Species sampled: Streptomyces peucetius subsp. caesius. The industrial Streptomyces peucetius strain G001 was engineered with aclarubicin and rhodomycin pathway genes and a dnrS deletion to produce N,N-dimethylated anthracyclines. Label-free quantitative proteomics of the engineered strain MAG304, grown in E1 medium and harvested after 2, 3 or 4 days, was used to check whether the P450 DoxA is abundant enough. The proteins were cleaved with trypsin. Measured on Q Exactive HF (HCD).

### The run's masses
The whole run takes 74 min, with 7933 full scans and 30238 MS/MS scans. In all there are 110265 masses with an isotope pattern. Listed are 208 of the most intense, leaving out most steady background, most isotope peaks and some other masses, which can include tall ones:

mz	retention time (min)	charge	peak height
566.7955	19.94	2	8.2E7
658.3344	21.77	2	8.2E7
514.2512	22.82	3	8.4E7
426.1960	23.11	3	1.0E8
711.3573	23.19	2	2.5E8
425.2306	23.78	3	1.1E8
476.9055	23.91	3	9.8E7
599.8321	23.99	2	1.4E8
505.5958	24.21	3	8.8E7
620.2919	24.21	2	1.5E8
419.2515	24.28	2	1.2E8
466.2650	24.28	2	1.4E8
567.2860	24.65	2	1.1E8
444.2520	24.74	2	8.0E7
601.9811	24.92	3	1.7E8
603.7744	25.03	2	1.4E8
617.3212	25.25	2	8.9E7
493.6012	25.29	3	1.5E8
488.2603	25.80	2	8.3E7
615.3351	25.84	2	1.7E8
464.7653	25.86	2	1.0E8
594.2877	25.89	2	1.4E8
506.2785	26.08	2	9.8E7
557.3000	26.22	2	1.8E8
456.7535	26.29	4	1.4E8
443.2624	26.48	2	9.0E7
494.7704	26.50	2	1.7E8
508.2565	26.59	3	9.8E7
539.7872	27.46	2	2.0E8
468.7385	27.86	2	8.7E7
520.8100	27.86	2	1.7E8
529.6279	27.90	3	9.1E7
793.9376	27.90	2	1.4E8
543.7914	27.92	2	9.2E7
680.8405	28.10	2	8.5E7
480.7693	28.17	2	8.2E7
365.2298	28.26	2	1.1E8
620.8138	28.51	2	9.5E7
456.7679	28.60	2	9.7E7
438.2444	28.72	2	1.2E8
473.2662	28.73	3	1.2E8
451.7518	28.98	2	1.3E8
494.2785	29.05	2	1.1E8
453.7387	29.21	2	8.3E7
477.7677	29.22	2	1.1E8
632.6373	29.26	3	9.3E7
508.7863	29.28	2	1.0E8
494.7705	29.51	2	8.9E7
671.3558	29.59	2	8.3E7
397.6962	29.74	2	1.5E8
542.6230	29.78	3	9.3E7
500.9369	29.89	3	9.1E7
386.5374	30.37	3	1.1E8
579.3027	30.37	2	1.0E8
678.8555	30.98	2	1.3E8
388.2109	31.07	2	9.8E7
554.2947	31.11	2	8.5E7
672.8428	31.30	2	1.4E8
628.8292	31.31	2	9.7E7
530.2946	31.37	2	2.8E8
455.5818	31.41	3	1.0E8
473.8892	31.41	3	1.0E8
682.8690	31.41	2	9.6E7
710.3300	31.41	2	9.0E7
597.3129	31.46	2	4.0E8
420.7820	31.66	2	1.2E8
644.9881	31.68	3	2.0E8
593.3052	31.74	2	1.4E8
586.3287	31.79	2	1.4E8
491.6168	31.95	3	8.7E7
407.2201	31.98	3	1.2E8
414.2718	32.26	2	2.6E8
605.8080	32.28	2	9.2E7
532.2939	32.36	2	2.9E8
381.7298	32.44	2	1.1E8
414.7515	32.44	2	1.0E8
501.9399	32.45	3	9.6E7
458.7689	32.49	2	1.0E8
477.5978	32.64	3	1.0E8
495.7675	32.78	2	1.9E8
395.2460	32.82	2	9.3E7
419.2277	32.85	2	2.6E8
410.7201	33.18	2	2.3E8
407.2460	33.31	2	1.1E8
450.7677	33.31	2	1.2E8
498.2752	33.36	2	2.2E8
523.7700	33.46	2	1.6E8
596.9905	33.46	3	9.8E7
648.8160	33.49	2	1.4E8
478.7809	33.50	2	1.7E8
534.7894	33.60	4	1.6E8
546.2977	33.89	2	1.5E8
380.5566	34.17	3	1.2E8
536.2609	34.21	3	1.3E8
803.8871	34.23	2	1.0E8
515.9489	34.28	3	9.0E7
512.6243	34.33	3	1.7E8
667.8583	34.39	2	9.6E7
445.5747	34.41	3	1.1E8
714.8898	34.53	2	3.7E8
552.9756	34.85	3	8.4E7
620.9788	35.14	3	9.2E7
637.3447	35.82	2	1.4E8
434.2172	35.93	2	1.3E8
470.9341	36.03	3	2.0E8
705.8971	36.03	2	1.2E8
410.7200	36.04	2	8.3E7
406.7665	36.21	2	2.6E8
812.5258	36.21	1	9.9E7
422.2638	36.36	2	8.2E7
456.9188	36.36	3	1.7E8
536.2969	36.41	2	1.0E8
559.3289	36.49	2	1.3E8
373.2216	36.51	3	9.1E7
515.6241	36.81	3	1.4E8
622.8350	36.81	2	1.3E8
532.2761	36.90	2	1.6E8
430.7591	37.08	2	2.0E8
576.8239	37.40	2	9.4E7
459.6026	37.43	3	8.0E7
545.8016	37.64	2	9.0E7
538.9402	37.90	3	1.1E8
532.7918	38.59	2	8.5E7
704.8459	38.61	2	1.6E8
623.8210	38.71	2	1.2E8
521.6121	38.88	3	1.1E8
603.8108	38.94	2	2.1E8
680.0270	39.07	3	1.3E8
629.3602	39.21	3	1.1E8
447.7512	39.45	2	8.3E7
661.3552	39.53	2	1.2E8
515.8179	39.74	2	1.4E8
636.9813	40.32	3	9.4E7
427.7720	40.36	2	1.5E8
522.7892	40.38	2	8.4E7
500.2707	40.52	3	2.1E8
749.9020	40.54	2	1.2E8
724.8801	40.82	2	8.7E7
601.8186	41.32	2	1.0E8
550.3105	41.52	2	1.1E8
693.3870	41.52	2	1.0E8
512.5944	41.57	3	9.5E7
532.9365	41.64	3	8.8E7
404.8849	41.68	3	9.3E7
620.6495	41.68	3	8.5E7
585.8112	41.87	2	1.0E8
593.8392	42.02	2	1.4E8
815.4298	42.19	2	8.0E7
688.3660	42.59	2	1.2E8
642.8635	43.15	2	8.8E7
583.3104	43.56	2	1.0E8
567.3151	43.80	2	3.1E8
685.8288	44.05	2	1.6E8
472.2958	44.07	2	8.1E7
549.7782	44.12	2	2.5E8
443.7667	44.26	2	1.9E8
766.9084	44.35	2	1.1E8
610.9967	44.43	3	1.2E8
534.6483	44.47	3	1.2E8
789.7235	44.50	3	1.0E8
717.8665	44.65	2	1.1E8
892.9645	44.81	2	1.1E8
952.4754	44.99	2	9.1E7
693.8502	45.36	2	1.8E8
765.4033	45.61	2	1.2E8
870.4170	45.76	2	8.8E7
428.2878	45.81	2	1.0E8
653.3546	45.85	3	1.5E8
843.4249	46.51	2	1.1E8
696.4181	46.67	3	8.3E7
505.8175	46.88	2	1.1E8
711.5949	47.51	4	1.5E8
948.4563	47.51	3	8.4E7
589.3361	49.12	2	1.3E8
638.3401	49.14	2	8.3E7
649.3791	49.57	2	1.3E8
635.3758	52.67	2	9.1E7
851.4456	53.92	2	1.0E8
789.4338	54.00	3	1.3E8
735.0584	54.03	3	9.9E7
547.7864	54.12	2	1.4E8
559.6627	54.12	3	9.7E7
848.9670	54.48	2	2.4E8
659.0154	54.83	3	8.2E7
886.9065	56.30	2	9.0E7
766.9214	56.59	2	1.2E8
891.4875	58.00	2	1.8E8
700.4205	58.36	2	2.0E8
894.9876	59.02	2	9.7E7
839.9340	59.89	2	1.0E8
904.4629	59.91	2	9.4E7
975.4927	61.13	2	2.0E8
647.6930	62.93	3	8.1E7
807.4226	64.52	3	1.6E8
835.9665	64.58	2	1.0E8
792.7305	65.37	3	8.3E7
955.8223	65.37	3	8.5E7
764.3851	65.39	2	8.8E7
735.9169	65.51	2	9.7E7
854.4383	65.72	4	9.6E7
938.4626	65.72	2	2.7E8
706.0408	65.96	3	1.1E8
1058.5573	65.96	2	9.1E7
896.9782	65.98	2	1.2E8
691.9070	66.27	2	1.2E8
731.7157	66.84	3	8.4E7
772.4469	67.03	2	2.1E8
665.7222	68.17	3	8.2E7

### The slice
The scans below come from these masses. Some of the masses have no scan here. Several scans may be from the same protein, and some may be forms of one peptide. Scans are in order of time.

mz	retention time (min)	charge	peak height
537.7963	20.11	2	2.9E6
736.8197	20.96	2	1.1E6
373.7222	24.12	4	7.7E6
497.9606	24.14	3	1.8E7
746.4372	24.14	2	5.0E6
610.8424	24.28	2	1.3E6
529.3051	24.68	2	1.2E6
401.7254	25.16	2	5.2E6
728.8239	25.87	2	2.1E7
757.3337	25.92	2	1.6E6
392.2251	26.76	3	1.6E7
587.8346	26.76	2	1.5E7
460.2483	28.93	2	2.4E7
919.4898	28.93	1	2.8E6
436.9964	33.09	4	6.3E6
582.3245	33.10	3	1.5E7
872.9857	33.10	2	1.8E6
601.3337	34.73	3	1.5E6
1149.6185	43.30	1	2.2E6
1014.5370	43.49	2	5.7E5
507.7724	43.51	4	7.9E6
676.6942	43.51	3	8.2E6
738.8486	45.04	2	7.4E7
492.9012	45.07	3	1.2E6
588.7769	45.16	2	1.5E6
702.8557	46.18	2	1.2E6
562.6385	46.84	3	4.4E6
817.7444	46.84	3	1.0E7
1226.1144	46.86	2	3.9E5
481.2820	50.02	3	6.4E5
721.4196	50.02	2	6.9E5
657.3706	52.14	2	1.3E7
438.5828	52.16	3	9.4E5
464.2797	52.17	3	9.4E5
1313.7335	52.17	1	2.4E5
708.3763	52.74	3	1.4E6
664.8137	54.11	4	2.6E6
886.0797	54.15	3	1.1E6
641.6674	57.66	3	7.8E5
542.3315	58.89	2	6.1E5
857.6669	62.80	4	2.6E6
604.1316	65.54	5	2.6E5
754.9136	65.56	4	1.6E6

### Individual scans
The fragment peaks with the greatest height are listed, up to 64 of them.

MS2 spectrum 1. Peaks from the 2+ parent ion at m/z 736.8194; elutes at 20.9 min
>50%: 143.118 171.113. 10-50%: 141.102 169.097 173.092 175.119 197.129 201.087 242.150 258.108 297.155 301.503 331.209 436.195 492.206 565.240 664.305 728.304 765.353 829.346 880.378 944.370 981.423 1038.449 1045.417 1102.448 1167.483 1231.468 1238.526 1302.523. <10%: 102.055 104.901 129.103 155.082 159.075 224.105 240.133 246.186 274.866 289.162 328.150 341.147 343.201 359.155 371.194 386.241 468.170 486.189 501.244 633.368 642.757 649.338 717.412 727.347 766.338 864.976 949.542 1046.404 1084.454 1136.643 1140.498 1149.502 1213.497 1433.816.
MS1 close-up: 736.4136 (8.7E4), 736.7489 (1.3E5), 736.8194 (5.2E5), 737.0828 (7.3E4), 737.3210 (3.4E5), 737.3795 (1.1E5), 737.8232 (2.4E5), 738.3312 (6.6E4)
Call: AVAEGTDTYEM[Oxidation]NR
Confidence: 0.99
From: Fe-S cluster assembly protein SufD (sufD, A0ABY6I6X3)
Peaks accounted for: {"b2": 171.113, "a2": 143.118, "y9-CH4SO": 1038.449, "y9": 1102.448, "internal-AE": 201.087, "b3": 242.150, "internal-AE-CO": 173.092, "y7-CH4SO": 880.378, "y6": 829.346, "y5": 728.304, "y7": 944.370, "y11": 1302.523, "y6-CH4SO": 765.353, "y11-CH4SO": 1238.526, "y1": 175.119, "y4": 565.240, "y10-CH4SO": 1167.483, "y3": 436.195, "y5-CH4SO": 664.305, "internal-AEG": 258.108, "y8-CH4SO": 981.423, "y8": 1045.417, "b4": 371.194, "y11-H2O++": 642.757, "y4-CH4SO": 501.244, "y2": 289.162, "y10-H2O": 1213.497, "immonium E": 102.055, "internal-AEGT": 359.155, "internal-GT": 159.075}

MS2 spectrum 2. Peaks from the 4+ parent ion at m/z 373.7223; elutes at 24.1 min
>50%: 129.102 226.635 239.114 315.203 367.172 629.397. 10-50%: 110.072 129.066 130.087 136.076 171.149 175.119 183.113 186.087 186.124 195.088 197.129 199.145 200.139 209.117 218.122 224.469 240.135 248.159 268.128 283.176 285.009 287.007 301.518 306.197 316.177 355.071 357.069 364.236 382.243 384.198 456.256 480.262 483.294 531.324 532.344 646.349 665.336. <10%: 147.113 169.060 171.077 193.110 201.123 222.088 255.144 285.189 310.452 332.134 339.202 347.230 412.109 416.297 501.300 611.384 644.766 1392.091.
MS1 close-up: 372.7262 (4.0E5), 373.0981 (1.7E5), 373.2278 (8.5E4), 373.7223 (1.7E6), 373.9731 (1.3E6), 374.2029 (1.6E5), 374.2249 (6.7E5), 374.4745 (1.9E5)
Call: THQIGQVVPGKVTK
Confidence: 0.99
From: 30S ribosomal protein S1 (rpsA, A0ABY6I3I2)
Peaks accounted for: {"y6": 629.397, "b2": 239.114, "b3": 367.172, "y6++": 315.203, "y1-H2O": 129.102, "internal-VPGK": 382.243, "internal-PGK": 283.176, "y5": 532.344, "immonium H": 110.072, "y6-H2O++": 306.197, "y1-NH3": 130.087, "y2": 248.159, "internal-PGKVT": 483.294, "b6": 665.336, "y6-H2O": 611.384, "y3": 347.230, "y1": 147.113, "internal-GKV": 285.189}

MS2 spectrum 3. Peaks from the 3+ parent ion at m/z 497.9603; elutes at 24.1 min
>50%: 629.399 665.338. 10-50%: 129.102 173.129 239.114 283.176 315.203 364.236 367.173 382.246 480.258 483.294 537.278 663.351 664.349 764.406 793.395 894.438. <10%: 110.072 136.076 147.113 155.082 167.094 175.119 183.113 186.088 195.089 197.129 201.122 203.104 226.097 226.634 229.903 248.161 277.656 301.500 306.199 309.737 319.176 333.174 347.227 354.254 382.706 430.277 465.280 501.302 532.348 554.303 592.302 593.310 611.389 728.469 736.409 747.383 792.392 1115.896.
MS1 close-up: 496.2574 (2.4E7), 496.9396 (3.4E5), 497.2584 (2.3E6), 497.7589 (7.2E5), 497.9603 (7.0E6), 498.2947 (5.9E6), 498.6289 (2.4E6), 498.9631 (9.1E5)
Same neutral mass as scan 2, at another charge and at about the same time. Recurring here: scan 2's b3, b6, y1, y2, y3, y5, y6 and y6++.
Call: THQIGQVVPGKVTK
Confidence: 0.99
From: 30S ribosomal protein S1 (rpsA, A0ABY6I3I2)
Peaks accounted for: {"y6": 629.399, "b6": 665.338, "b7": 764.406, "internal-VPGK": 382.246, "internal-PGK": 283.176, "b3": 367.173, "y6++": 315.203, "y1-H2O": 129.102, "b2": 239.114, "b4": 480.258, "internal-PGKVT": 483.294, "b5": 537.278, "internal-VT-CO": 173.129, "y3": 347.227, "y5": 532.348, "y7": 728.469, "y6-H2O": 611.389, "b7-NH3": 747.383, "y6-H2O++": 306.199, "b6++": 333.174, "internal-GQ": 186.088, "y2": 248.161, "y1": 147.113, "internal-VP": 197.129, "immonium H": 110.072, "internal-VT": 201.122, "b7++": 382.706, "internal-VT-H2O": 183.113, "a7": 736.409, "internal-PG": 155.082}

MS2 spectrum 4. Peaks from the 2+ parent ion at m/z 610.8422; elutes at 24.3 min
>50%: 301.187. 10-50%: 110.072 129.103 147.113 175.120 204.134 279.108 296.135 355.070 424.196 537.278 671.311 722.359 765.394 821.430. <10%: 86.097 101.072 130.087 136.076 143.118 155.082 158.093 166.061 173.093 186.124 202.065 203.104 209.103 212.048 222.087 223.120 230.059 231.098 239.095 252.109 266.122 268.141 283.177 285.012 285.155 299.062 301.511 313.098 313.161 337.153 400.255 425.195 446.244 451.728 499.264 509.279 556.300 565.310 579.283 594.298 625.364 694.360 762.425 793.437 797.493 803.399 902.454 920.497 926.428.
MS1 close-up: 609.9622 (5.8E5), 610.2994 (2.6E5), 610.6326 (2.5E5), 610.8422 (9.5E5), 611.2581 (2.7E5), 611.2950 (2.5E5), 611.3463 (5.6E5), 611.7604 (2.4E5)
Call: [Carbamidomethyl]-THQIGQVVPGK
Confidence: 0.65
Next best: TH[Carbamidomethyl]QIGQVVPGK, probability 0.10
Same sequence; the site is what is uncertain.
From: 30S ribosomal protein S1 (rpsA, A0ABY6I3I2), if the peptide is right
Peaks accounted for, taking the likeliest candidate: {"y3": 301.187, "immonium H": 110.072, "y2": 204.134, "b7": 821.430, "b3": 424.196, "y1": 147.113, "b6": 722.359, "y1-H2O": 129.103, "b2": 296.135, "b4": 537.278, "y1-NH3": 130.087, "y4": 400.255, "b8": 920.497, "a6": 694.360, "b9++": 509.279, "y3-H2O": 283.177, "y2-H2O": 186.124, "b5": 594.298, "a2": 268.141, "internal-PG": 155.082, "immonium Q": 101.072, "a7": 793.437, "internal-GQV": 285.155, "immonium L/I": 86.097, "y8": 797.493}

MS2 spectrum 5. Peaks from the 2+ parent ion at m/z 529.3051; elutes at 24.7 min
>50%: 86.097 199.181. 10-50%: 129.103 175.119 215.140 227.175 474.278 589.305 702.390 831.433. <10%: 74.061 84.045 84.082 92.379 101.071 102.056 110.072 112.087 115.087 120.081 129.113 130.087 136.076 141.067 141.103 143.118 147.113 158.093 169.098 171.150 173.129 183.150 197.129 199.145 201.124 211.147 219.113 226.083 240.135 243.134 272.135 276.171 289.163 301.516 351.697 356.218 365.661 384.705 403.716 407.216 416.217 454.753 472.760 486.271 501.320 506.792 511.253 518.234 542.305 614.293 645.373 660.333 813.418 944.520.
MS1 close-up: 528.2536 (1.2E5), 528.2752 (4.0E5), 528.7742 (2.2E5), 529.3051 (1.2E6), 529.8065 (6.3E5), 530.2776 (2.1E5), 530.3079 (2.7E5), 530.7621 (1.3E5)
Call: IIELDK[Carbamidomethyl]NR
Confidence: 0.75
From: 30S ribosomal protein S1 (rpsA, A0ABY6I3I2), if the peptide is right
Peaks accounted for: {"immonium L/I": 86.097, "a2": 199.181, "y6": 831.433, "y5": 702.390, "y1": 175.119, "y3": 474.278, "b2": 227.175, "y4": 589.305, "internal-IE-CO": 215.140, "y6-H2O++": 407.216, "y7++": 472.760, "internal-IE": 243.134, "y2": 289.163, "y6-H2O": 813.418, "y6++": 416.217, "y7": 944.520, "y1-NH3": 158.093, "y5++": 351.697, "b3": 356.218, "immonium E-H2O": 84.045, "immonium E": 102.056, "immonium R-NH3": 112.087, "y2-NH3": 272.135, "immonium R": 129.113}

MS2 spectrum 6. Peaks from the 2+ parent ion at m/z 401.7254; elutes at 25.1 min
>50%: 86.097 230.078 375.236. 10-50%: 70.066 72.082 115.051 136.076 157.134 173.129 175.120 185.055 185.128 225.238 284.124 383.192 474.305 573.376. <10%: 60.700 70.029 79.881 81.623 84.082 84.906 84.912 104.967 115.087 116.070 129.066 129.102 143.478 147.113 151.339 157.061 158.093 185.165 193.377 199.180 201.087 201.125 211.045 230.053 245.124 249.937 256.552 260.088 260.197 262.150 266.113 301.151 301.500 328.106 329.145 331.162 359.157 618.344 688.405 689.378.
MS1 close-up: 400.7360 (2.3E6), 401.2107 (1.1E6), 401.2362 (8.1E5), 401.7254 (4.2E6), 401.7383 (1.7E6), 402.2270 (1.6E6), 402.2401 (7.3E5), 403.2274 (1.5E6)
Call: NN[Deamidated]VVLSR
Confidence: 0.90
Next best: N[Deamidated]NVVLSR, probability 0.10
Same sequence; the site is what is uncertain.
From: 30S ribosomal protein S1 (rpsA, A0ABY6I3I2)
Peaks accounted for, taking the likeliest candidate: {"immonium L/I": 86.097, "b2": 230.078, "y3": 375.236, "y4": 474.305, "y1": 175.120, "internal-LS-CO": 173.129, "y5": 573.376, "immonium V": 72.082, "y2": 262.150, "y2-NH3": 245.124, "b3": 329.145, "a3": 301.151, "y1-NH3": 158.093, "internal-LS": 201.125, "y6": 688.405}

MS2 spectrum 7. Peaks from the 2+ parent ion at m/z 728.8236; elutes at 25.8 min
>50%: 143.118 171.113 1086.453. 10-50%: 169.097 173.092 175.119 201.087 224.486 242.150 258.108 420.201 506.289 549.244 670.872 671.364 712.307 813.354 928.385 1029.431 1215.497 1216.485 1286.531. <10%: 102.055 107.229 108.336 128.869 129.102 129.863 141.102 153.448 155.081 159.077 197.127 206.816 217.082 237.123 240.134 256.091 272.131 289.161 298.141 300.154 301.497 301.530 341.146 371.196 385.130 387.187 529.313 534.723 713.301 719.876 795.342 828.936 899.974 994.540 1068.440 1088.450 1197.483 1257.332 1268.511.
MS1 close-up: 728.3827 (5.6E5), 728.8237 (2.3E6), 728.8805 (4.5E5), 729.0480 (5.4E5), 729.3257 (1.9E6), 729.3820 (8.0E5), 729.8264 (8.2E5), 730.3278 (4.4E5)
Against scan 1, this peptide measures about 15.99 Da lighter. Recurring here: that scan's b2, b3, b4, y1 and y2. Shifted by that mass: that scan's y3 to 420.201, y4 to 549.244, y5 to 712.307, y6 to 813.354, y7 to 928.385.
Call: AVAEGTDTYEMNR
Confidence: 0.99
From: Fe-S cluster assembly protein SufD (sufD, A0ABY6I6X3)
Peaks accounted for: {"a2": 143.118, "b2": 171.113, "y9": 1086.453, "y6": 813.354, "y11": 1286.531, "b3": 242.150, "y7": 928.385, "internal-AE": 201.087, "y3": 420.201, "y5": 712.307, "y8": 1029.431, "y10": 1215.497, "y4": 549.244, "internal-AE-CO": 173.092, "y1": 175.119, "internal-AEG": 258.108, "y2": 289.161, "internal-TD": 217.082, "y9-H2O": 1068.440, "immonium E": 102.055, "y11-H2O": 1268.511, "y10-H2O": 1197.483, "y9-H2O++": 534.723, "internal-VAE": 300.154, "b4": 371.196, "y6-H2O": 795.342, "internal-GT": 159.077}

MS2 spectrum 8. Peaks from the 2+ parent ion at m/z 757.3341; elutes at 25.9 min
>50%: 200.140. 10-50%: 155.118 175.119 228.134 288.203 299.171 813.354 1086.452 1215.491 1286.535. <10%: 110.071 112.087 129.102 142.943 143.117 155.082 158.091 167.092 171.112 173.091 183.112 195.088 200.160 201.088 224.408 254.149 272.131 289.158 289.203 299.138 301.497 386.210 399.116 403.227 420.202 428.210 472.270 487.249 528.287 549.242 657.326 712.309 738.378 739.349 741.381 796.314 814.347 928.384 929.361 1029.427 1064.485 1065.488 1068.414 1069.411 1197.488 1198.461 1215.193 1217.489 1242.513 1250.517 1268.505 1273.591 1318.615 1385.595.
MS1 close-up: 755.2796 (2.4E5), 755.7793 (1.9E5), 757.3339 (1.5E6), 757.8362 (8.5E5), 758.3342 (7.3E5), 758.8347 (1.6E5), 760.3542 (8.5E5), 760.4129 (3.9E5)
Relative to scan 7, the neutral mass is about 57.02 Da heavier. The peaks in common include scan 7's y4, y5, y6, y7, y8, y9, y10 and y11. Moved by the same mass: that scan's b2 to 228.134, b3 to 299.171, b4 to 428.210.
Call: [Carbamidomethyl]-AVAEGTDTYEMNR
Confidence: 0.85
From: Fe-S cluster assembly protein SufD (sufD, A0ABY6I6X3)
Peaks accounted for: {"a2": 200.140, "y11": 1286.535, "b2": 228.134, "y9": 1086.452, "y6": 813.354, "y10": 1215.491, "b3": 299.171, "y1": 175.119, "y3": 420.202, "y7": 928.384, "y8": 1029.427, "y10-H2O": 1197.488, "internal-AE": 201.088, "y5": 712.309, "y11-H2O": 1268.505, "y4": 549.242, "internal-AE-CO": 173.091, "y2": 289.158, "y2-NH3": 272.131, "y10-NH3": 1198.461, "y9-NH3": 1069.411, "y1-NH3": 158.091, "internal-VA": 171.112, "y12": 1385.595, "immonium R-NH3": 112.087, "b4": 428.210, "internal-VA-CO": 143.117}

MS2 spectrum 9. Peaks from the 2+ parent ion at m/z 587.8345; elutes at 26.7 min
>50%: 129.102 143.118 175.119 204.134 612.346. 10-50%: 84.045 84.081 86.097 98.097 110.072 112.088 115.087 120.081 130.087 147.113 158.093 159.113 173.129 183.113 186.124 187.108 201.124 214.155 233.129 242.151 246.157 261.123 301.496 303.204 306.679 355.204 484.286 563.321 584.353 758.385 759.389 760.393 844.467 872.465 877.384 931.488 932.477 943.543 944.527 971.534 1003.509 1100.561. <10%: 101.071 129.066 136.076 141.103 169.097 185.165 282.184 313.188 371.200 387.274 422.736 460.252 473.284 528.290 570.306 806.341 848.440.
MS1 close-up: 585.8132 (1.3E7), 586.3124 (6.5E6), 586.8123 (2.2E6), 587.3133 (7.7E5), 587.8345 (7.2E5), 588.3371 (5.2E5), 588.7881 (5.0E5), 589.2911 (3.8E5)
Call: VRDLQPYVGK
Confidence: 0.99
From: 30S ribosomal protein S1 (rpsA, A0ABY6I3I2)
Peaks accounted for: {"b5": 612.346, "y2": 204.134, "y1-H2O": 129.102, "immonium K-NH3": 84.081, "immonium L/I": 86.097, "b7": 872.465, "y1": 147.113, "a8": 943.543, "y2-H2O": 186.124, "y3": 303.204, "a7": 844.467, "y1-NH3": 130.087, "b5++": 306.679, "b8": 971.534, "b6++": 355.204, "y5": 563.321, "immonium Q-NH3": 84.045, "a5": 584.353, "b4": 484.286, "y2-NH3": 187.108, "immonium R-NH3": 112.088, "immonium Q": 101.071, "b3": 371.200, "immonium Y": 136.076, "y8++": 460.252}

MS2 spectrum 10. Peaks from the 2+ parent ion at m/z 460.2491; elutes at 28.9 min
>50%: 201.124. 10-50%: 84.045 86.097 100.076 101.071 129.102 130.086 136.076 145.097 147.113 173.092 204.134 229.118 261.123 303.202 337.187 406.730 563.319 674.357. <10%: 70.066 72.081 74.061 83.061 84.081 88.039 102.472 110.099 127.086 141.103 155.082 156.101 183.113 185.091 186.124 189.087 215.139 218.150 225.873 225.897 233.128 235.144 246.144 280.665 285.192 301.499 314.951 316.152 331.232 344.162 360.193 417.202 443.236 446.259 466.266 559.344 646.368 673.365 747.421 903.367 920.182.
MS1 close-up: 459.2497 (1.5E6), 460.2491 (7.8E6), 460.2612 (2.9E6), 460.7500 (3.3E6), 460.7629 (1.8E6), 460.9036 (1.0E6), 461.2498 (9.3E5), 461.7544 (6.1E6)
Against scan 9, the neutral mass is about 255.17 Da lighter. The peaks in common include scan 9's y1, y2, y3 and y5. Shifted by that mass: that scan's b4 to 229.118 (b2 here).
Call: DLQPYVGK
Confidence: 0.99
From: 30S ribosomal protein S1 (rpsA, A0ABY6I3I2)
Peaks accounted for: {"a2": 201.124, "y5": 563.319, "immonium Q": 101.071, "immonium L/I": 86.097, "internal-PY": 261.123, "y2": 204.134, "b2": 229.118, "immonium Q-NH3": 84.045, "y3": 303.202, "immonium Y": 136.076, "y6-NH3": 674.357, "y1-H2O": 129.102, "y1": 147.113, "y1-NH3": 130.086, "y4": 466.266, "internal-PY-CO": 233.128, "immonium P": 70.066, "internal-PYV": 360.193, "immonium V": 72.081, "immonium K-NH3": 84.081, "a1": 88.039, "y2-H2O": 186.124, "y3-H2O": 285.192}
Likely interfering peptide: ATTSLDLAK/2 at m/z 460.26, with b2 173.092, y2 218.150, y3 331.232, y4 446.259, y5 559.344, y7 747.421

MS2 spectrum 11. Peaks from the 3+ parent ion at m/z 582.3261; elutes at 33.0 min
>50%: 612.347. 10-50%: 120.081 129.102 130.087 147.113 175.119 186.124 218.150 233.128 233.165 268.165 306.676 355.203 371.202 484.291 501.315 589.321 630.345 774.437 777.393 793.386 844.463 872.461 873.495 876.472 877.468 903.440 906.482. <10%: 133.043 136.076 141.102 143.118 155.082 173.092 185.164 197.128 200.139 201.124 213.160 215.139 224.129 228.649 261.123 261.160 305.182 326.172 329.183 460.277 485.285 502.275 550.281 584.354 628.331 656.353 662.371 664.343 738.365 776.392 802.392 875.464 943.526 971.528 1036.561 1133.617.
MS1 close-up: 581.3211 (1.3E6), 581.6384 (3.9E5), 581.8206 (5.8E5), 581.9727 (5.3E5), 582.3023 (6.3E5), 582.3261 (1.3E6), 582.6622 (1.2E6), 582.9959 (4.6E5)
Against scan 9, the neutral mass is about 570.30 Da heavier. The peaks in common include that scan's b3, b4, b5, b5++, b6++, b7, b8 and y1. Shifted by that mass: scan 9's y2 to 774.437 (y7 here), y3 to 873.495 (y8 here), y5 to 1133.617 (y10 here).
Call: VRDLQPYVGKELEAK
Confidence: 0.99
From: 30S ribosomal protein S1 (rpsA, A0ABY6I3I2)
Peaks accounted for: {"b5": 612.347, "b2-NH3++": 120.081, "y1-H2O": 129.102, "y7": 774.437, "internal-PY-CO": 233.128, "y8": 873.495, "y2": 218.150, "b7": 872.461, "b5++": 306.676, "y1": 147.113, "b4": 484.291, "y1-NH3": 130.087, "b6++": 355.203, "a7": 844.463, "internal-GK": 186.124, "y5": 589.321, "b3": 371.202, "a5": 584.354, "internal-PY": 261.123, "b8": 971.528, "immonium Y": 136.076, "y3-H2O": 329.183, "y2-NH3": 201.124, "y4": 460.277, "y9": 1036.561, "y10": 1133.617, "y2-H2O": 200.139}
Likely interfering peptide: GLHEAGVELVSTGSTASK/3 at m/z 581.64, with y3 305.182, y6 550.281, b7 664.343, y8 738.365, b8 793.386

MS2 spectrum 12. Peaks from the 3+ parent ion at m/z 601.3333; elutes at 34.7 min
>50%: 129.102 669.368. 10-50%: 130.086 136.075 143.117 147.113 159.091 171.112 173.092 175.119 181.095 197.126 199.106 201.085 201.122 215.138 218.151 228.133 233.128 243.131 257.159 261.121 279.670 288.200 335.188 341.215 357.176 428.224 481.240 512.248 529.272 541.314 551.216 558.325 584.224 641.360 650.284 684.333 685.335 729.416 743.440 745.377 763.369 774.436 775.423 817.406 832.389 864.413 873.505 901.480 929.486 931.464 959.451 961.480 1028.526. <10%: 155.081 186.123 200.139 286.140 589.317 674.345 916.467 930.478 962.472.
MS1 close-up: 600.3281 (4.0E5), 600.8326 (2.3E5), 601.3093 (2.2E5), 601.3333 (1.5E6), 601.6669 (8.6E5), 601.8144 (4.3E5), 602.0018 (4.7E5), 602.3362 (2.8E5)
Compared with scan 11, the neutral mass is about 57.02 Da heavier. The peaks in common include that scan's y1, y2, y5, y7 and y8. Shifted by that mass, divided by the ion's charge: that scan's b3 to 428.224, b4 to 541.314, b5 to 669.368, b5++ to 335.188, b7 to 929.486.
Call: [Carbamidomethyl]-VRDLQPYVGKELEAK
Confidence: 0.60
Next best: VRD[Carbamidomethyl]LQPYVGKELEAK, probability 0.05
Same sequence; the site is what is uncertain.
From: 30S ribosomal protein S1 (rpsA, A0ABY6I3I2), if the peptide is right
Peaks accounted for, taking the likeliest candidate: {"b5": 669.368, "a1": 129.102, "y7": 774.436, "b5++": 335.188, "b4": 541.314, "b7": 929.486, "y8": 873.505, "y1": 147.113, "y2": 218.151, "b3": 428.224, "y1-NH3": 130.086, "y2-NH3": 201.122, "immonium Y": 136.075, "internal-DLQ": 357.176, "y5": 589.317, "y2-H2O": 200.139}

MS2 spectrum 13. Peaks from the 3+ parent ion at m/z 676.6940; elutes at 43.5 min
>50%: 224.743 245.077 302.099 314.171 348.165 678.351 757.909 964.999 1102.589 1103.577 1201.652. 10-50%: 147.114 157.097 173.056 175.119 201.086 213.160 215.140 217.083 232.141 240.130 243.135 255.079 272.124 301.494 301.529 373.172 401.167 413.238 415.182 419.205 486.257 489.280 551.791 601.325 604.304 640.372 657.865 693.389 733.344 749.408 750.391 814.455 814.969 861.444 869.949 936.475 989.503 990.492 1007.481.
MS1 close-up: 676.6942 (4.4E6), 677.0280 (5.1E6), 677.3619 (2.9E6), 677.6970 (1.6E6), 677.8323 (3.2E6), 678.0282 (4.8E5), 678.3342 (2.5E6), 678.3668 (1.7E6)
Call: VGDEIEALVLQKEDKEGR
Confidence: 0.99
From: 30S ribosomal protein S1 (rpsA, A0ABY6I3I2)
Peaks accounted for: {"y9": 1102.589, "y10": 1201.652, "y13++": 757.909, "y17++": 964.999, "internal-GDE": 302.099, "internal-DE": 245.077, "internal-IEA": 314.171, "y2": 232.141, "y4": 489.280, "y12++": 693.389, "y8": 989.503, "b3": 272.124, "y7": 861.444, "y16++": 936.475, "b2": 157.097, "b4": 401.167, "y6": 733.344, "y5": 604.304, "internal-EI": 243.135, "internal-EALV": 413.238, "internal-EA": 201.086, "y10++": 601.325, "internal-GD": 173.056, "y14++": 814.455, "y13-NH3++": 749.408, "y11++": 657.865, "internal-GDEI": 415.182, "internal-EI-CO": 215.140, "y9++": 551.791, "y8-H2O++": 486.257, "y1": 175.119, "a4": 373.172, "internal-LV": 213.160, "internal-DE-CO": 217.083}

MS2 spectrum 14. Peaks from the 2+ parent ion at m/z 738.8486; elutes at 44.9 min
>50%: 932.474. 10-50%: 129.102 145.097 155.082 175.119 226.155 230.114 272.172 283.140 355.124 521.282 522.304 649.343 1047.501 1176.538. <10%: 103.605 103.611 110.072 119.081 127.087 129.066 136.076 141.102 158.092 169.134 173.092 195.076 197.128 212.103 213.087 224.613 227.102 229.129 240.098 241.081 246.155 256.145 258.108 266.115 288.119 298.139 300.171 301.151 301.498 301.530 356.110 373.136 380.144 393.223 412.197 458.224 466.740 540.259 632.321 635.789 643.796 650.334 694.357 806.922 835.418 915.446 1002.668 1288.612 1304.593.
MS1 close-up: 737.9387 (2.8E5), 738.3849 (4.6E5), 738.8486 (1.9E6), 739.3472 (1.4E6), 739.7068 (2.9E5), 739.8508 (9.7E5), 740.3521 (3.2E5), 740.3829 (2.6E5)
Call: ATQEDPWQQFAR
Confidence: 0.99
From: 30S ribosomal protein S1 (rpsA, A0ABY6I3I2)
Peaks accounted for: {"y7": 932.474, "y1": 175.119, "b2-H2O": 155.082, "y5": 649.343, "y8": 1047.501, "y9": 1176.538, "y4": 521.282, "b3-H2O": 283.140, "internal-TQ": 230.114, "a2": 145.097, "internal-QED-H2O": 355.124, "b2": 173.092, "internal-QED": 373.136, "y6": 835.418, "y3": 393.223, "y2": 246.155, "internal-QE": 258.108, "y7++": 466.740, "internal-QE-H2O": 240.098, "internal-TQ-H2O": 212.103, "internal-PWQ": 412.197, "y10-H2O++": 643.796, "internal-DP": 213.087, "y7-NH3": 915.446, "b3": 301.151, "y7-NH3++": 458.224, "y5-NH3": 632.321, "y2-NH3": 229.129, "y1-NH3": 158.092, "y10": 1304.593, "internal-PWQQ": 540.259}

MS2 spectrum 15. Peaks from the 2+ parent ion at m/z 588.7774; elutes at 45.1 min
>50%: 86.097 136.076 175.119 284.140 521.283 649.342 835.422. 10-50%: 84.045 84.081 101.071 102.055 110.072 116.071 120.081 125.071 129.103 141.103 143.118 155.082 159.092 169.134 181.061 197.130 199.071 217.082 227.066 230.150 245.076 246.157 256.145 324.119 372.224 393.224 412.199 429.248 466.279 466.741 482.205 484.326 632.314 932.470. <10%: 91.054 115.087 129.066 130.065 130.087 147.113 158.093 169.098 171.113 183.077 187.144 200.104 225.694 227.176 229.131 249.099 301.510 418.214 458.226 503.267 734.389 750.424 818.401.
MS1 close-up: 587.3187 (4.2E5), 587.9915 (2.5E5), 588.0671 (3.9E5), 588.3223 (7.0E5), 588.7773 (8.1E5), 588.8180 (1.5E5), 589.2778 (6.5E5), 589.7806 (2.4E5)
Against scan 14, the neutral mass is about 300.14 Da lighter. Recurring here: scan 14's y1, y2, y3, y4, y5, y6, y7 and y7++.
Call: EDPWQQFAR
Confidence: 0.99
From: 30S ribosomal protein S1 (rpsA, A0ABY6I3I2)
Peaks accounted for: {"y5": 649.342, "y6": 835.422, "y4": 521.283, "y1": 175.119, "internal-PW": 284.140, "internal-PW-CO": 256.145, "y7": 932.470, "y7++": 466.741, "y3": 393.224, "immonium E-H2O": 84.045, "y5-NH3": 632.314, "immonium W": 159.092, "immonium F": 120.081, "a1": 102.055, "y2": 246.157, "immonium Q": 101.071, "internal-PWQ": 412.199, "a2": 217.082, "b2-H2O": 227.066, "b3-H2O": 324.119, "b2": 245.076, "y7-NH3++": 458.226, "y1-NH3": 158.093, "y6-NH3": 818.401, "y6++": 418.214, "y2-NH3": 229.131}

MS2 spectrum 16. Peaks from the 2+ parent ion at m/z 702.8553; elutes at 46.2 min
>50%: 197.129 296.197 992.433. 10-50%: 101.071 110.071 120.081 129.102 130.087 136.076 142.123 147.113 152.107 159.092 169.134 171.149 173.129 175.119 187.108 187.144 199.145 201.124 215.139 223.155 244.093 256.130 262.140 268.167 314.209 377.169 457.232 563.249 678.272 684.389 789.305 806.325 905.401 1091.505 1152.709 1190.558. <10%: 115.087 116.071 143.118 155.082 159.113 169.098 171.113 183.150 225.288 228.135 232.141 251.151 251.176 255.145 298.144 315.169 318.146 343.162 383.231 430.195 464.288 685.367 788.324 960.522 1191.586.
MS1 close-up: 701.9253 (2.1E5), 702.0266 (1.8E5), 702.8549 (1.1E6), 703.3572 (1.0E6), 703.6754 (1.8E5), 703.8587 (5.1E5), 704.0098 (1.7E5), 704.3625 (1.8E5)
Call: LTVVSVQDWDDK
Confidence: 0.99
From: Fe-S cluster assembly protein SufD (sufD, A0ABY6I6X3)
Peaks accounted for: {"b3-H2O": 296.197, "b2-H2O": 197.129, "y8": 992.433, "a2": 187.144, "b2": 215.139, "y9": 1091.505, "y1-H2O": 129.102, "internal-VV-CO": 171.149, "y4": 563.249, "internal-TV": 201.124, "y5": 678.272, "y2": 262.140, "y10": 1190.558, "y1": 147.113, "y6": 806.325, "internal-TV-CO": 173.129, "y6-NH3": 789.305, "y7": 905.401, "internal-VS": 187.108, "internal-VV": 199.145, "internal-QD": 244.093, "immonium W": 159.092, "immonium Q": 101.071, "b3": 314.209, "y1-NH3": 130.087, "y3": 377.169, "internal-VS-H2O": 169.098, "internal-VS-CO": 159.113, "y6-H2O": 788.324, "internal-SVQD": 430.195, "internal-VQD": 343.162, "internal-VQ": 228.135, "internal-SVQ": 315.169}

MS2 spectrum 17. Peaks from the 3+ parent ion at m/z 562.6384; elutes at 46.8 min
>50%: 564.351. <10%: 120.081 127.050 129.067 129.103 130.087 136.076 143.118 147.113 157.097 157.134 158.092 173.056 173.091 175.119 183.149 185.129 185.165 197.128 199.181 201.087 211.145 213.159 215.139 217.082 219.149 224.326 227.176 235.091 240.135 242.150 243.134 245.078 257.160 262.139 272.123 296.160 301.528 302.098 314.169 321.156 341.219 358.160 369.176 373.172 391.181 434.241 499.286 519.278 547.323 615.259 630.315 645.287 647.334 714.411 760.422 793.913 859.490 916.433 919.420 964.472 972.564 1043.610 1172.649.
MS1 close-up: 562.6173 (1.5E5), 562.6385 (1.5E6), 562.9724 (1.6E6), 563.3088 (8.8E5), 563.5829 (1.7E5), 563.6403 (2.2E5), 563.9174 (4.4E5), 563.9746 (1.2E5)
Relative to scan 13, this peptide measures about 342.17 Da lighter. The peaks in common include that scan's b2 and b3. Shifted by that mass: that scan's y4 to 147.113 (y1 here), y5 to 262.139 (y2 here), y6 to 391.181 (y3 here), y7 to 519.278 (y4 here), y8 to 647.334 (y5 here).
Call: VGDEIEALVLQKEDK
Confidence: 0.99
From: 30S ribosomal protein S1 (rpsA, A0ABY6I3I2)
Peaks accounted for: {"y6": 760.422, "internal-GDE": 302.098, "y7": 859.490, "y9": 1043.610, "y10": 1172.649, "y4": 519.278, "a2": 129.103, "y8": 972.564, "y3-H2O": 373.172, "b2": 157.097, "y2": 262.139, "internal-IEA": 314.169, "y5": 647.334, "y1-NH3": 130.087, "y14++": 793.913, "b3": 272.123, "y3": 391.181, "y1": 147.113, "y5-NH3": 630.315, "internal-DEI": 358.160, "internal-LQKE": 499.286, "internal-IEA-H2O": 296.160, "internal-VLQ": 341.219}

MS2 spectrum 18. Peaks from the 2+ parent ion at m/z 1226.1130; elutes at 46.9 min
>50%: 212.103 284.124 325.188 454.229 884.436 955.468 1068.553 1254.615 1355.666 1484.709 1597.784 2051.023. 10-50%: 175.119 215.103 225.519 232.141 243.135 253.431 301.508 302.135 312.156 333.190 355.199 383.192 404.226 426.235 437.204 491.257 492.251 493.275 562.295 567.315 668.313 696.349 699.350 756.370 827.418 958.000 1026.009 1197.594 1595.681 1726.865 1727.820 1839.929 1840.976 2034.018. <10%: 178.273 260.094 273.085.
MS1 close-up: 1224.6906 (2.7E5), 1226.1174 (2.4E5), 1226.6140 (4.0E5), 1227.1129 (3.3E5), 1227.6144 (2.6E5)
Call: VDSVPNLEIETGEIAGAGHASATGR
Confidence: 0.99
From: Fe-S cluster assembly protein SufD (sufD, A0ABY6I6X3)
Peaks accounted for: {"y16": 1484.709, "y11": 955.468, "y10": 884.436, "y17": 1597.784, "b3-H2O": 284.124, "internal-PNLE": 454.229, "y21": 2051.023, "y15": 1355.666, "internal-PN": 212.103, "b12": 1254.615, "y12": 1068.553, "internal-PNL": 325.188, "b3": 302.135, "y21++": 1026.009, "y18": 1726.865, "y5": 491.257, "y8": 756.370, "y6": 562.295, "internal-PNLEI": 567.315, "y1": 175.119, "b2": 215.103, "b11": 1197.594, "b4-H2O": 383.192, "y3": 333.190, "y2": 232.141, "y21-NH3": 2034.018, "y19": 1839.929, "y4": 404.226, "y7": 699.350, "y9": 827.418, "internal-LE": 243.135}

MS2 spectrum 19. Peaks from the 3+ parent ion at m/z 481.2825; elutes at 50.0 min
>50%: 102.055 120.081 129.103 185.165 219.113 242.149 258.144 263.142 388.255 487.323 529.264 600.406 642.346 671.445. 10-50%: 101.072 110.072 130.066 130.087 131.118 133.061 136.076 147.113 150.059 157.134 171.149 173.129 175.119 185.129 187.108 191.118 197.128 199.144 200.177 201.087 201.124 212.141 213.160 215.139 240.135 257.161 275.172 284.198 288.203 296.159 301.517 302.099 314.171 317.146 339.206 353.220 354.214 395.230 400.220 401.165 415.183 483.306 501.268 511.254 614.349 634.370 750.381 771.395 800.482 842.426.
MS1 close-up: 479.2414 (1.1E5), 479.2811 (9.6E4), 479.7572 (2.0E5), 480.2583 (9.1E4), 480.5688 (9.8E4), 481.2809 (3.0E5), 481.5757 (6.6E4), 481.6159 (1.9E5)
Call: KVGDEIEALVLQK
Confidence: 0.99
From: 30S ribosomal protein S1 (rpsA, A0ABY6I3I2)
Peaks accounted for: {"b5": 529.264, "y3": 388.255, "y4": 487.323, "y1-H2O": 129.103, "immonium E": 102.055, "b6": 642.346, "y2-NH3": 258.144, "y6": 671.445, "y5": 600.406, "y2": 275.172, "b7": 771.395, "y1": 147.113, "y2-H2O": 257.161, "y7": 800.482, "b5-H2O": 511.254, "internal-ALV": 284.198, "b8": 842.426, "b4": 400.220, "a6": 614.349, "internal-GDE": 302.099, "y1-NH3": 130.087, "internal-GDEI": 415.183, "immonium Q": 101.072, "a5": 501.268, "internal-IEA": 314.171, "internal-VGDE": 401.165, "a2": 200.177, "internal-IEA-H2O": 296.159}

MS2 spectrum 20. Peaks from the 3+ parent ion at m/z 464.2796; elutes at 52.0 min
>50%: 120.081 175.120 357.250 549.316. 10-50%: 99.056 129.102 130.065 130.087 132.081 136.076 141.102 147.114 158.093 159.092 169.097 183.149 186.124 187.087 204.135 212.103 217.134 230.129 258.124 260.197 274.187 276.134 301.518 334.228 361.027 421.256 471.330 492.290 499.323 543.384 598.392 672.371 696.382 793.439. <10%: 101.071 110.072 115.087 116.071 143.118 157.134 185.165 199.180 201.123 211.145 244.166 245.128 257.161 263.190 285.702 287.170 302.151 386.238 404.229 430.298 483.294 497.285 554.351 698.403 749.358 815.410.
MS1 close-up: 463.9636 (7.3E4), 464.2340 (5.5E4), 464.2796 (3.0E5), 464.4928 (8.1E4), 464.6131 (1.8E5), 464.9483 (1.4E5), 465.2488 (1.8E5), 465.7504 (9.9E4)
Call: VTK[Carbamidomethyl]LVPFGAFVR
Confidence: 0.60
Next best: [Carbamidomethyl]-VTKLVPFGAFVR, probability 0.30
Same sequence; the site is what is uncertain.
From: 30S ribosomal protein S1 (rpsA, A0ABY6I3I2)
Peaks accounted for, taking the likeliest candidate: {"y5": 549.316, "immonium F": 120.081, "y1": 175.120, "y6": 696.382, "b5": 598.392, "b4": 499.323, "y7": 793.439, "y3": 421.256, "internal-FGA": 276.134, "y2": 274.187, "y4": 492.290, "y1-NH3": 158.093, "a4": 471.330, "b2": 201.123, "b3": 386.238, "y2-NH3": 257.161, "y3-NH3": 404.229, "internal-PFG": 302.151}

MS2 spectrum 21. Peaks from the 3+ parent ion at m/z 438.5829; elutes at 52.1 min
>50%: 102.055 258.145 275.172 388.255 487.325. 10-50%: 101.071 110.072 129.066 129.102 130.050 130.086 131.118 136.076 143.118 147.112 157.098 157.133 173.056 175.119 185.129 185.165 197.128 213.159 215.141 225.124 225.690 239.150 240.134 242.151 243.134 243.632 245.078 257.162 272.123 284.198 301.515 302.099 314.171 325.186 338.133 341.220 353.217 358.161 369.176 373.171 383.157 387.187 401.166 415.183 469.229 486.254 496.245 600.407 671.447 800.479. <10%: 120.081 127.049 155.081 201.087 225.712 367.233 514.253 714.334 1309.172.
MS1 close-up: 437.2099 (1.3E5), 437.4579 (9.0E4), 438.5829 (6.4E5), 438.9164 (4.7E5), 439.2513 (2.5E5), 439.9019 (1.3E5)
Relative to scan 19, this peptide measures about 128.10 Da lighter. Shared peaks include that scan's y1, y2, y3, y4, y5, y6 and y7. Shifted by that mass: scan 19's b4 to 272.123 (b3 here), b5 to 401.166 (b4 here), b6 to 514.253 (b5 here), b8 to 714.334 (b7 here).
Call: VGDEIEALVLQK
Confidence: 0.99
From: 30S ribosomal protein S1 (rpsA, A0ABY6I3I2)
Peaks accounted for: {"y3": 388.255, "y2-NH3": 258.145, "y4": 487.325, "immonium E": 102.055, "y2": 275.172, "b4": 401.166, "a2": 129.102, "internal-LQ": 242.151, "y2-H2O": 257.162, "b3": 272.123, "internal-LV-CO": 185.165, "internal-GDE": 302.099, "internal-LV": 213.159, "y1": 147.112, "y6": 671.447, "internal-GD": 173.056, "y5": 600.407, "internal-ALV": 284.198, "internal-AL": 185.129, "internal-AL-CO": 157.133, "internal-EI": 243.134, "internal-DE": 245.078, "a5": 486.254, "y1-NH3": 130.086, "internal-EI-H2O": 225.124, "internal-EI-CO": 215.141, "a4": 373.171, "internal-VLQ": 341.220, "internal-GDEI": 415.183, "immonium Q": 101.071, "internal-DEI": 358.161, "internal-IEA": 314.171, "y7": 800.479, "b4-H2O": 383.157, "b2": 157.098, "b5-H2O": 496.245, "b7": 714.334, "b5": 514.253, "internal-EA": 201.087}

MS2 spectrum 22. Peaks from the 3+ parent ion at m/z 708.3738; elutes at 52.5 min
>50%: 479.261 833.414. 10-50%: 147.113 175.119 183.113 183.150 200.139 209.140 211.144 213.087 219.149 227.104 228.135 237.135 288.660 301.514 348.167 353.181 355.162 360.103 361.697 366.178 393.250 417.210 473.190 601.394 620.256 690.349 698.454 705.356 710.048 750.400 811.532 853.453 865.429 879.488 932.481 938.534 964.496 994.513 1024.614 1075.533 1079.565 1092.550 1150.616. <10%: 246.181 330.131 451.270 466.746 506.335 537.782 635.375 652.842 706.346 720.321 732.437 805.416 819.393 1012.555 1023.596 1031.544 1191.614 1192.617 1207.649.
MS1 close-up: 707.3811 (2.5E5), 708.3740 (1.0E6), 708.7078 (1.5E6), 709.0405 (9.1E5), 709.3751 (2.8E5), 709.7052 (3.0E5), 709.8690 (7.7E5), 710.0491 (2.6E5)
Call: HVEIPEQVVQVN[Deamidated]DEIFVK
Confidence: 0.99
From: 30S ribosomal protein S1 (rpsA, A0ABY6I3I2)
Peaks accounted for: {"b4": 479.261, "b7": 833.414, "y7": 865.429, "internal-PEQ": 355.162, "internal-QV": 228.135, "internal-QV-CO": 200.139, "b8": 932.481, "y3": 393.250, "y8": 964.496, "b6": 705.356, "b6++": 353.181, "internal-N[Deamidated]DEI": 473.190, "y9-NH3": 1075.533, "b5++": 288.660, "b7++": 417.210, "b3": 366.178, "b3-H2O": 348.167, "internal-N[Deamidated]DE": 360.103, "b2": 237.135, "internal-IP": 211.144, "internal-PE": 227.104, "y6": 750.400, "internal-IP-CO": 183.150, "y1": 147.113, "y9": 1092.550, "a2": 209.140, "b9": 1031.544, "y5": 635.375, "a7": 805.416, "y10 13C": 1192.617, "y4": 506.335, "y10": 1191.614, "b8++": 466.746, "y9-H2O++": 537.782, "internal-VN[Deamidated]D": 330.131, "y2": 246.181}

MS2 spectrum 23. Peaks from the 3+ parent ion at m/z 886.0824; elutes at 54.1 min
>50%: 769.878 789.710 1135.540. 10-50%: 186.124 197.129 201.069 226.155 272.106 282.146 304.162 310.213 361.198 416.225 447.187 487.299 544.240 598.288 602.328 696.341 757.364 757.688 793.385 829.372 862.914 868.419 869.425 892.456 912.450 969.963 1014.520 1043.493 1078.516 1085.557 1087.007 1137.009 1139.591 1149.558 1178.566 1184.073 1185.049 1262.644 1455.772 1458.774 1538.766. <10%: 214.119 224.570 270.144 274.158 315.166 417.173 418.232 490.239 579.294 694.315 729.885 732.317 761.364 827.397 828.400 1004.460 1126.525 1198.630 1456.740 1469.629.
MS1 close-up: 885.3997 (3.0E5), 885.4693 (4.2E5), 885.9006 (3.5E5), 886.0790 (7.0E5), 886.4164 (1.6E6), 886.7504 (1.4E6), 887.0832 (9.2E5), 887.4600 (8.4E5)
Call: MSAPPSFDVADFPVPHGREEEWR
Confidence: 0.99
From: Fe-S cluster assembly protein SufD (sufD, A0ABY6I6X3)
Peaks accounted for: {"y12++": 769.878, "y20+++": 789.710, "y19++": 1135.540, "y2": 361.198, "b3-H2O": 272.106, "y18-NH3++": 1078.516, "y15++": 912.450, "y20++": 1184.073, "y18++": 1087.007, "b2-H2O": 201.069, "y14++": 862.914, "y16++": 969.963, "internal-REEE": 544.240, "y11++": 696.341, "y17++": 1043.493, "y12": 1538.766, "internal-PPS": 282.146, "y9++": 598.288, "internal-PSFD": 447.187, "y13++": 827.397, "y19-H2O++": 1126.525, "y12-NH3++": 761.364, "y3": 490.239}

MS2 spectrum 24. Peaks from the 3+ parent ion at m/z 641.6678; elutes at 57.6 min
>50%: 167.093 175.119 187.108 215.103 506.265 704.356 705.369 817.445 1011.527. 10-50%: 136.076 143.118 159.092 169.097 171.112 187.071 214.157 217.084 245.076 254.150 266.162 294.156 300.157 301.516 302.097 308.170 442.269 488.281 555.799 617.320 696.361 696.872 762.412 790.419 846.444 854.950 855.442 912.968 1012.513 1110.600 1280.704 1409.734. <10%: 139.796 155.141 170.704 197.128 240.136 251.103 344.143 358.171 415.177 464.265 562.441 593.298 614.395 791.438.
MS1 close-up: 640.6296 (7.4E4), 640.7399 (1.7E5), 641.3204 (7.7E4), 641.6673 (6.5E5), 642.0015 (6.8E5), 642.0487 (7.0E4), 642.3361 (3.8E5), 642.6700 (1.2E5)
Call: VDEGIEGLVH[Carbamidomethyl]ISELAER
Confidence: 0.90
From: 30S ribosomal protein S1 (rpsA, A0ABY6I3I2)
Peaks accounted for: {"y8": 1011.527, "y6": 704.356, "b2": 215.103, "y7": 817.445, "y8++": 506.265, "y1": 175.119, "y12++": 705.369, "a2": 187.108, "internal-DEG": 302.097, "y9": 1110.600, "internal-DE": 245.076, "internal-GI-CO": 143.118, "y4": 488.281, "y12-H2O++": 696.361, "y14++": 790.419, "y9++": 555.799, "y5-H2O++": 300.157, "y11": 1280.704, "internal-EG": 187.071, "internal-VH[Carbamidomethyl]": 294.156, "y12": 1409.734, "y15-NH3++": 846.444, "y5": 617.320, "internal-GI": 171.112, "internal-H[Carbamidomethyl]I": 308.170, "y15++": 854.950, "internal-VH[Carbamidomethyl]-CO": 266.162, "internal-SE": 217.084, "y12-NH3++": 696.872, "y3-NH3": 358.171, "internal-GLVH[Carbamidomethyl]": 464.265, "b3": 344.143}

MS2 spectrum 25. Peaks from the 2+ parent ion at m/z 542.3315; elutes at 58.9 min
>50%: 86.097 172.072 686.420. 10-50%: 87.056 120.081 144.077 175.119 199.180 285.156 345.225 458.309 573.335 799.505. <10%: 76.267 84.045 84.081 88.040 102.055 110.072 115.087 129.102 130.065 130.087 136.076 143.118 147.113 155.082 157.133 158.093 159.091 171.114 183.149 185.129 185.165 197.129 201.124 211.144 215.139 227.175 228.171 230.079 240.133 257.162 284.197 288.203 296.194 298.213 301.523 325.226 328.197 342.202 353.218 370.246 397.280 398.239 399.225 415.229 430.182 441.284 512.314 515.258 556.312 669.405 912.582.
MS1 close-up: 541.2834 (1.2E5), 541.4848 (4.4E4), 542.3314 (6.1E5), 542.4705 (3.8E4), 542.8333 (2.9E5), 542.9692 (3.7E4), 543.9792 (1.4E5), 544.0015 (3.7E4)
Call: [Carbamidomethyl]-GGLILDIGLR
Confidence: 0.75
From: 30S ribosomal protein S1 (rpsA, A0ABY6I3I2), if the peptide is right
Peaks accounted for: {"b2": 172.072, "immonium L/I": 86.097, "y6": 686.420, "y4": 458.309, "b3": 285.156, "y7": 799.505, "y5": 573.335, "a2": 144.077, "y1": 175.119, "a1": 87.056, "internal-LI-CO": 199.180, "y3": 345.225, "a3": 257.162, "y8": 912.582, "internal-GL-CO": 143.118, "internal-LI": 227.175, "internal-ILD": 342.202, "y3-NH3": 328.197, "b4": 398.239, "y1-NH3": 158.093, "internal-GL": 171.114, "internal-GLI": 284.197, "y5-NH3": 556.312, "a4": 370.246, "internal-LDIG": 399.225, "y4-NH3": 441.284, "y2": 288.203, "immonium D": 88.040, "internal-GLIL": 397.280}

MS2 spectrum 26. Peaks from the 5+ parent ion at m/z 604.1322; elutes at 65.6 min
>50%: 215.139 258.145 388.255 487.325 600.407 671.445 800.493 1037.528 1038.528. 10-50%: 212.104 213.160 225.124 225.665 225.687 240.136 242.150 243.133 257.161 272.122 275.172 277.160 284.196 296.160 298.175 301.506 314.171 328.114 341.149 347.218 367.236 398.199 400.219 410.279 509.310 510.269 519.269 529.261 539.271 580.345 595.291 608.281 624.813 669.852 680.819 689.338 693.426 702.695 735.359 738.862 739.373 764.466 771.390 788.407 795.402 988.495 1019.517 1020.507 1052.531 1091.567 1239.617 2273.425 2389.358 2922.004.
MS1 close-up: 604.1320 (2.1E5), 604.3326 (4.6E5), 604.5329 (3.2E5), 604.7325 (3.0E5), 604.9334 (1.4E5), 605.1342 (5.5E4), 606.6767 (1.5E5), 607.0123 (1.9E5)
Against scan 19, the neutral mass is about 1574.80 Da heavier. The peaks in common include scan 19's y2, y3, y4, y5, y6 and y7.
Call: ELSIKHDVDPNEVVKVGDEIEALVLQK
Confidence: 0.99
From: 30S ribosomal protein S1 (rpsA, A0ABY6I3I2)
Peaks accounted for: {"y3": 388.255, "y6": 671.445, "y4": 487.325, "y7": 800.493, "a2": 215.139, "y5": 600.407, "y2-NH3": 258.145, "b9 13C": 1038.528, "b9": 1037.528, "y2": 275.172, "y2-H2O": 257.161, "internal-LV": 213.160, "b19++": 1052.531, "b14++": 788.407, "internal-LQ": 242.150, "b9-H2O": 1019.517, "b12++": 689.338, "b9-NH3": 1020.507, "b2": 243.133, "internal-PNE": 341.149, "internal-IEA": 314.171, "b12-NH3++": 680.819, "internal-ALV": 284.196, "b9++": 519.269, "b11++": 624.813, "b9-H2O++": 510.269, "b2-H2O": 225.124, "b13++": 738.862, "internal-KVGD": 400.219, "internal-PN": 212.104, "internal-VGD": 272.122, "internal-IEA-H2O": 296.160}

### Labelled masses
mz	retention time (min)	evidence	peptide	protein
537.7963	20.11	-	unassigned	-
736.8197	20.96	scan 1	AVAEGTDTYEM[Oxidation]NR	sufD
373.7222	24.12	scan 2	THQIGQVVPGKVTK	rpsA
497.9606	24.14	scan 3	THQIGQVVPGKVTK	rpsA
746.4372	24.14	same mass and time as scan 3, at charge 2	THQIGQVVPGKVTK	rpsA
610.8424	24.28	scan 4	[Carbamidomethyl]-THQIGQVVPGK (uncertain)	rpsA, if the peptide is right
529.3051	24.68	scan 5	IIELDK[Carbamidomethyl]NR (uncertain)	rpsA, if the peptide is right
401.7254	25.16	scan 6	NN[Deamidated]VVLSR (site uncertain)	rpsA
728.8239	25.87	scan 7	AVAEGTDTYEMNR	sufD
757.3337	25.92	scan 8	[Carbamidomethyl]-AVAEGTDTYEMNR	sufD
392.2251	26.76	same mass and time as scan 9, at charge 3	VRDLQPYVGK	rpsA
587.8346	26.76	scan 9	VRDLQPYVGK	rpsA
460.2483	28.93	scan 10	DLQPYVGK	rpsA
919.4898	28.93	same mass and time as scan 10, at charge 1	DLQPYVGK	rpsA
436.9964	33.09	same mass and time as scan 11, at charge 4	VRDLQPYVGKELEAK	rpsA
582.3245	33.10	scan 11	VRDLQPYVGKELEAK	rpsA
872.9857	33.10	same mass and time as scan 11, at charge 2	VRDLQPYVGKELEAK	rpsA
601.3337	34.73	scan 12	[Carbamidomethyl]-VRDLQPYVGKELEAK (uncertain)	rpsA, if the peptide is right
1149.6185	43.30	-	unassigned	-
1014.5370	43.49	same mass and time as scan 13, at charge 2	VGDEIEALVLQKEDKEGR	rpsA
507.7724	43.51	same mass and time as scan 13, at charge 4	VGDEIEALVLQKEDKEGR	rpsA
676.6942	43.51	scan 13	VGDEIEALVLQKEDKEGR	rpsA
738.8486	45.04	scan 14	ATQEDPWQQFAR	rpsA
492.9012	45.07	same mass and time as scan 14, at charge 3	ATQEDPWQQFAR	rpsA
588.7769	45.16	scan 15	EDPWQQFAR	rpsA
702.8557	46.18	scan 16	LTVVSVQDWDDK	sufD
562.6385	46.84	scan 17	VGDEIEALVLQKEDK	rpsA
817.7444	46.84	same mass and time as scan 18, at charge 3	VDSVPNLEIETGEIAGAGHASATGR	sufD
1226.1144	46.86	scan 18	VDSVPNLEIETGEIAGAGHASATGR	sufD
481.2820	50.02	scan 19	KVGDEIEALVLQK	rpsA
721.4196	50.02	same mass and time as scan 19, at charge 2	KVGDEIEALVLQK	rpsA
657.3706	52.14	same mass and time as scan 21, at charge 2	VGDEIEALVLQK	rpsA
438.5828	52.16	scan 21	VGDEIEALVLQK	rpsA
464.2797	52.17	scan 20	VTK[Carbamidomethyl]LVPFGAFVR (site uncertain)	rpsA
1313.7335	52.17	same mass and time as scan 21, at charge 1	VGDEIEALVLQK	rpsA
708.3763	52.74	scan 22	HVEIPEQVVQVN[Deamidated]DEIFVK	rpsA
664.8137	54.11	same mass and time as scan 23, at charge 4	MSAPPSFDVADFPVPHGREEEWR	sufD
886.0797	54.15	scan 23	MSAPPSFDVADFPVPHGREEEWR	sufD
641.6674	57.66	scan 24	VDEGIEGLVH[Carbamidomethyl]ISELAER	rpsA
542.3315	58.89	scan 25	[Carbamidomethyl]-GGLILDIGLR (uncertain)	rpsA, if the peptide is right
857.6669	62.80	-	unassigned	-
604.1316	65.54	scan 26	ELSIKHDVDPNEVVKVGDEIEALVLQK	rpsA
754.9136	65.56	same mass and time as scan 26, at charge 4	ELSIKHDVDPNEVVKVGDEIEALVLQK	rpsA

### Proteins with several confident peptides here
- Scans 1, 7, 8, 16, 18 and 23: 4 peptides of Fe-S cluster assembly protein SufD (sufD, A0ABY6I6X3). These scans cover residues 29-51, 182-193, 291-303 and 313-337 of its 398 residues.
- Scans 2, 3, 6, 9, 10, 11, 13, 14, 15, 17, 19, 20, 21, 22, 24 and 26: 15 peptides of 30S ribosomal protein S1 (rpsA, A0ABY6I3I2). These scans cover residues 70-102, 161-175, 184-190 and 281-350 of its 500 residues. Scans 4, 5, 12 and 25 may belong here too.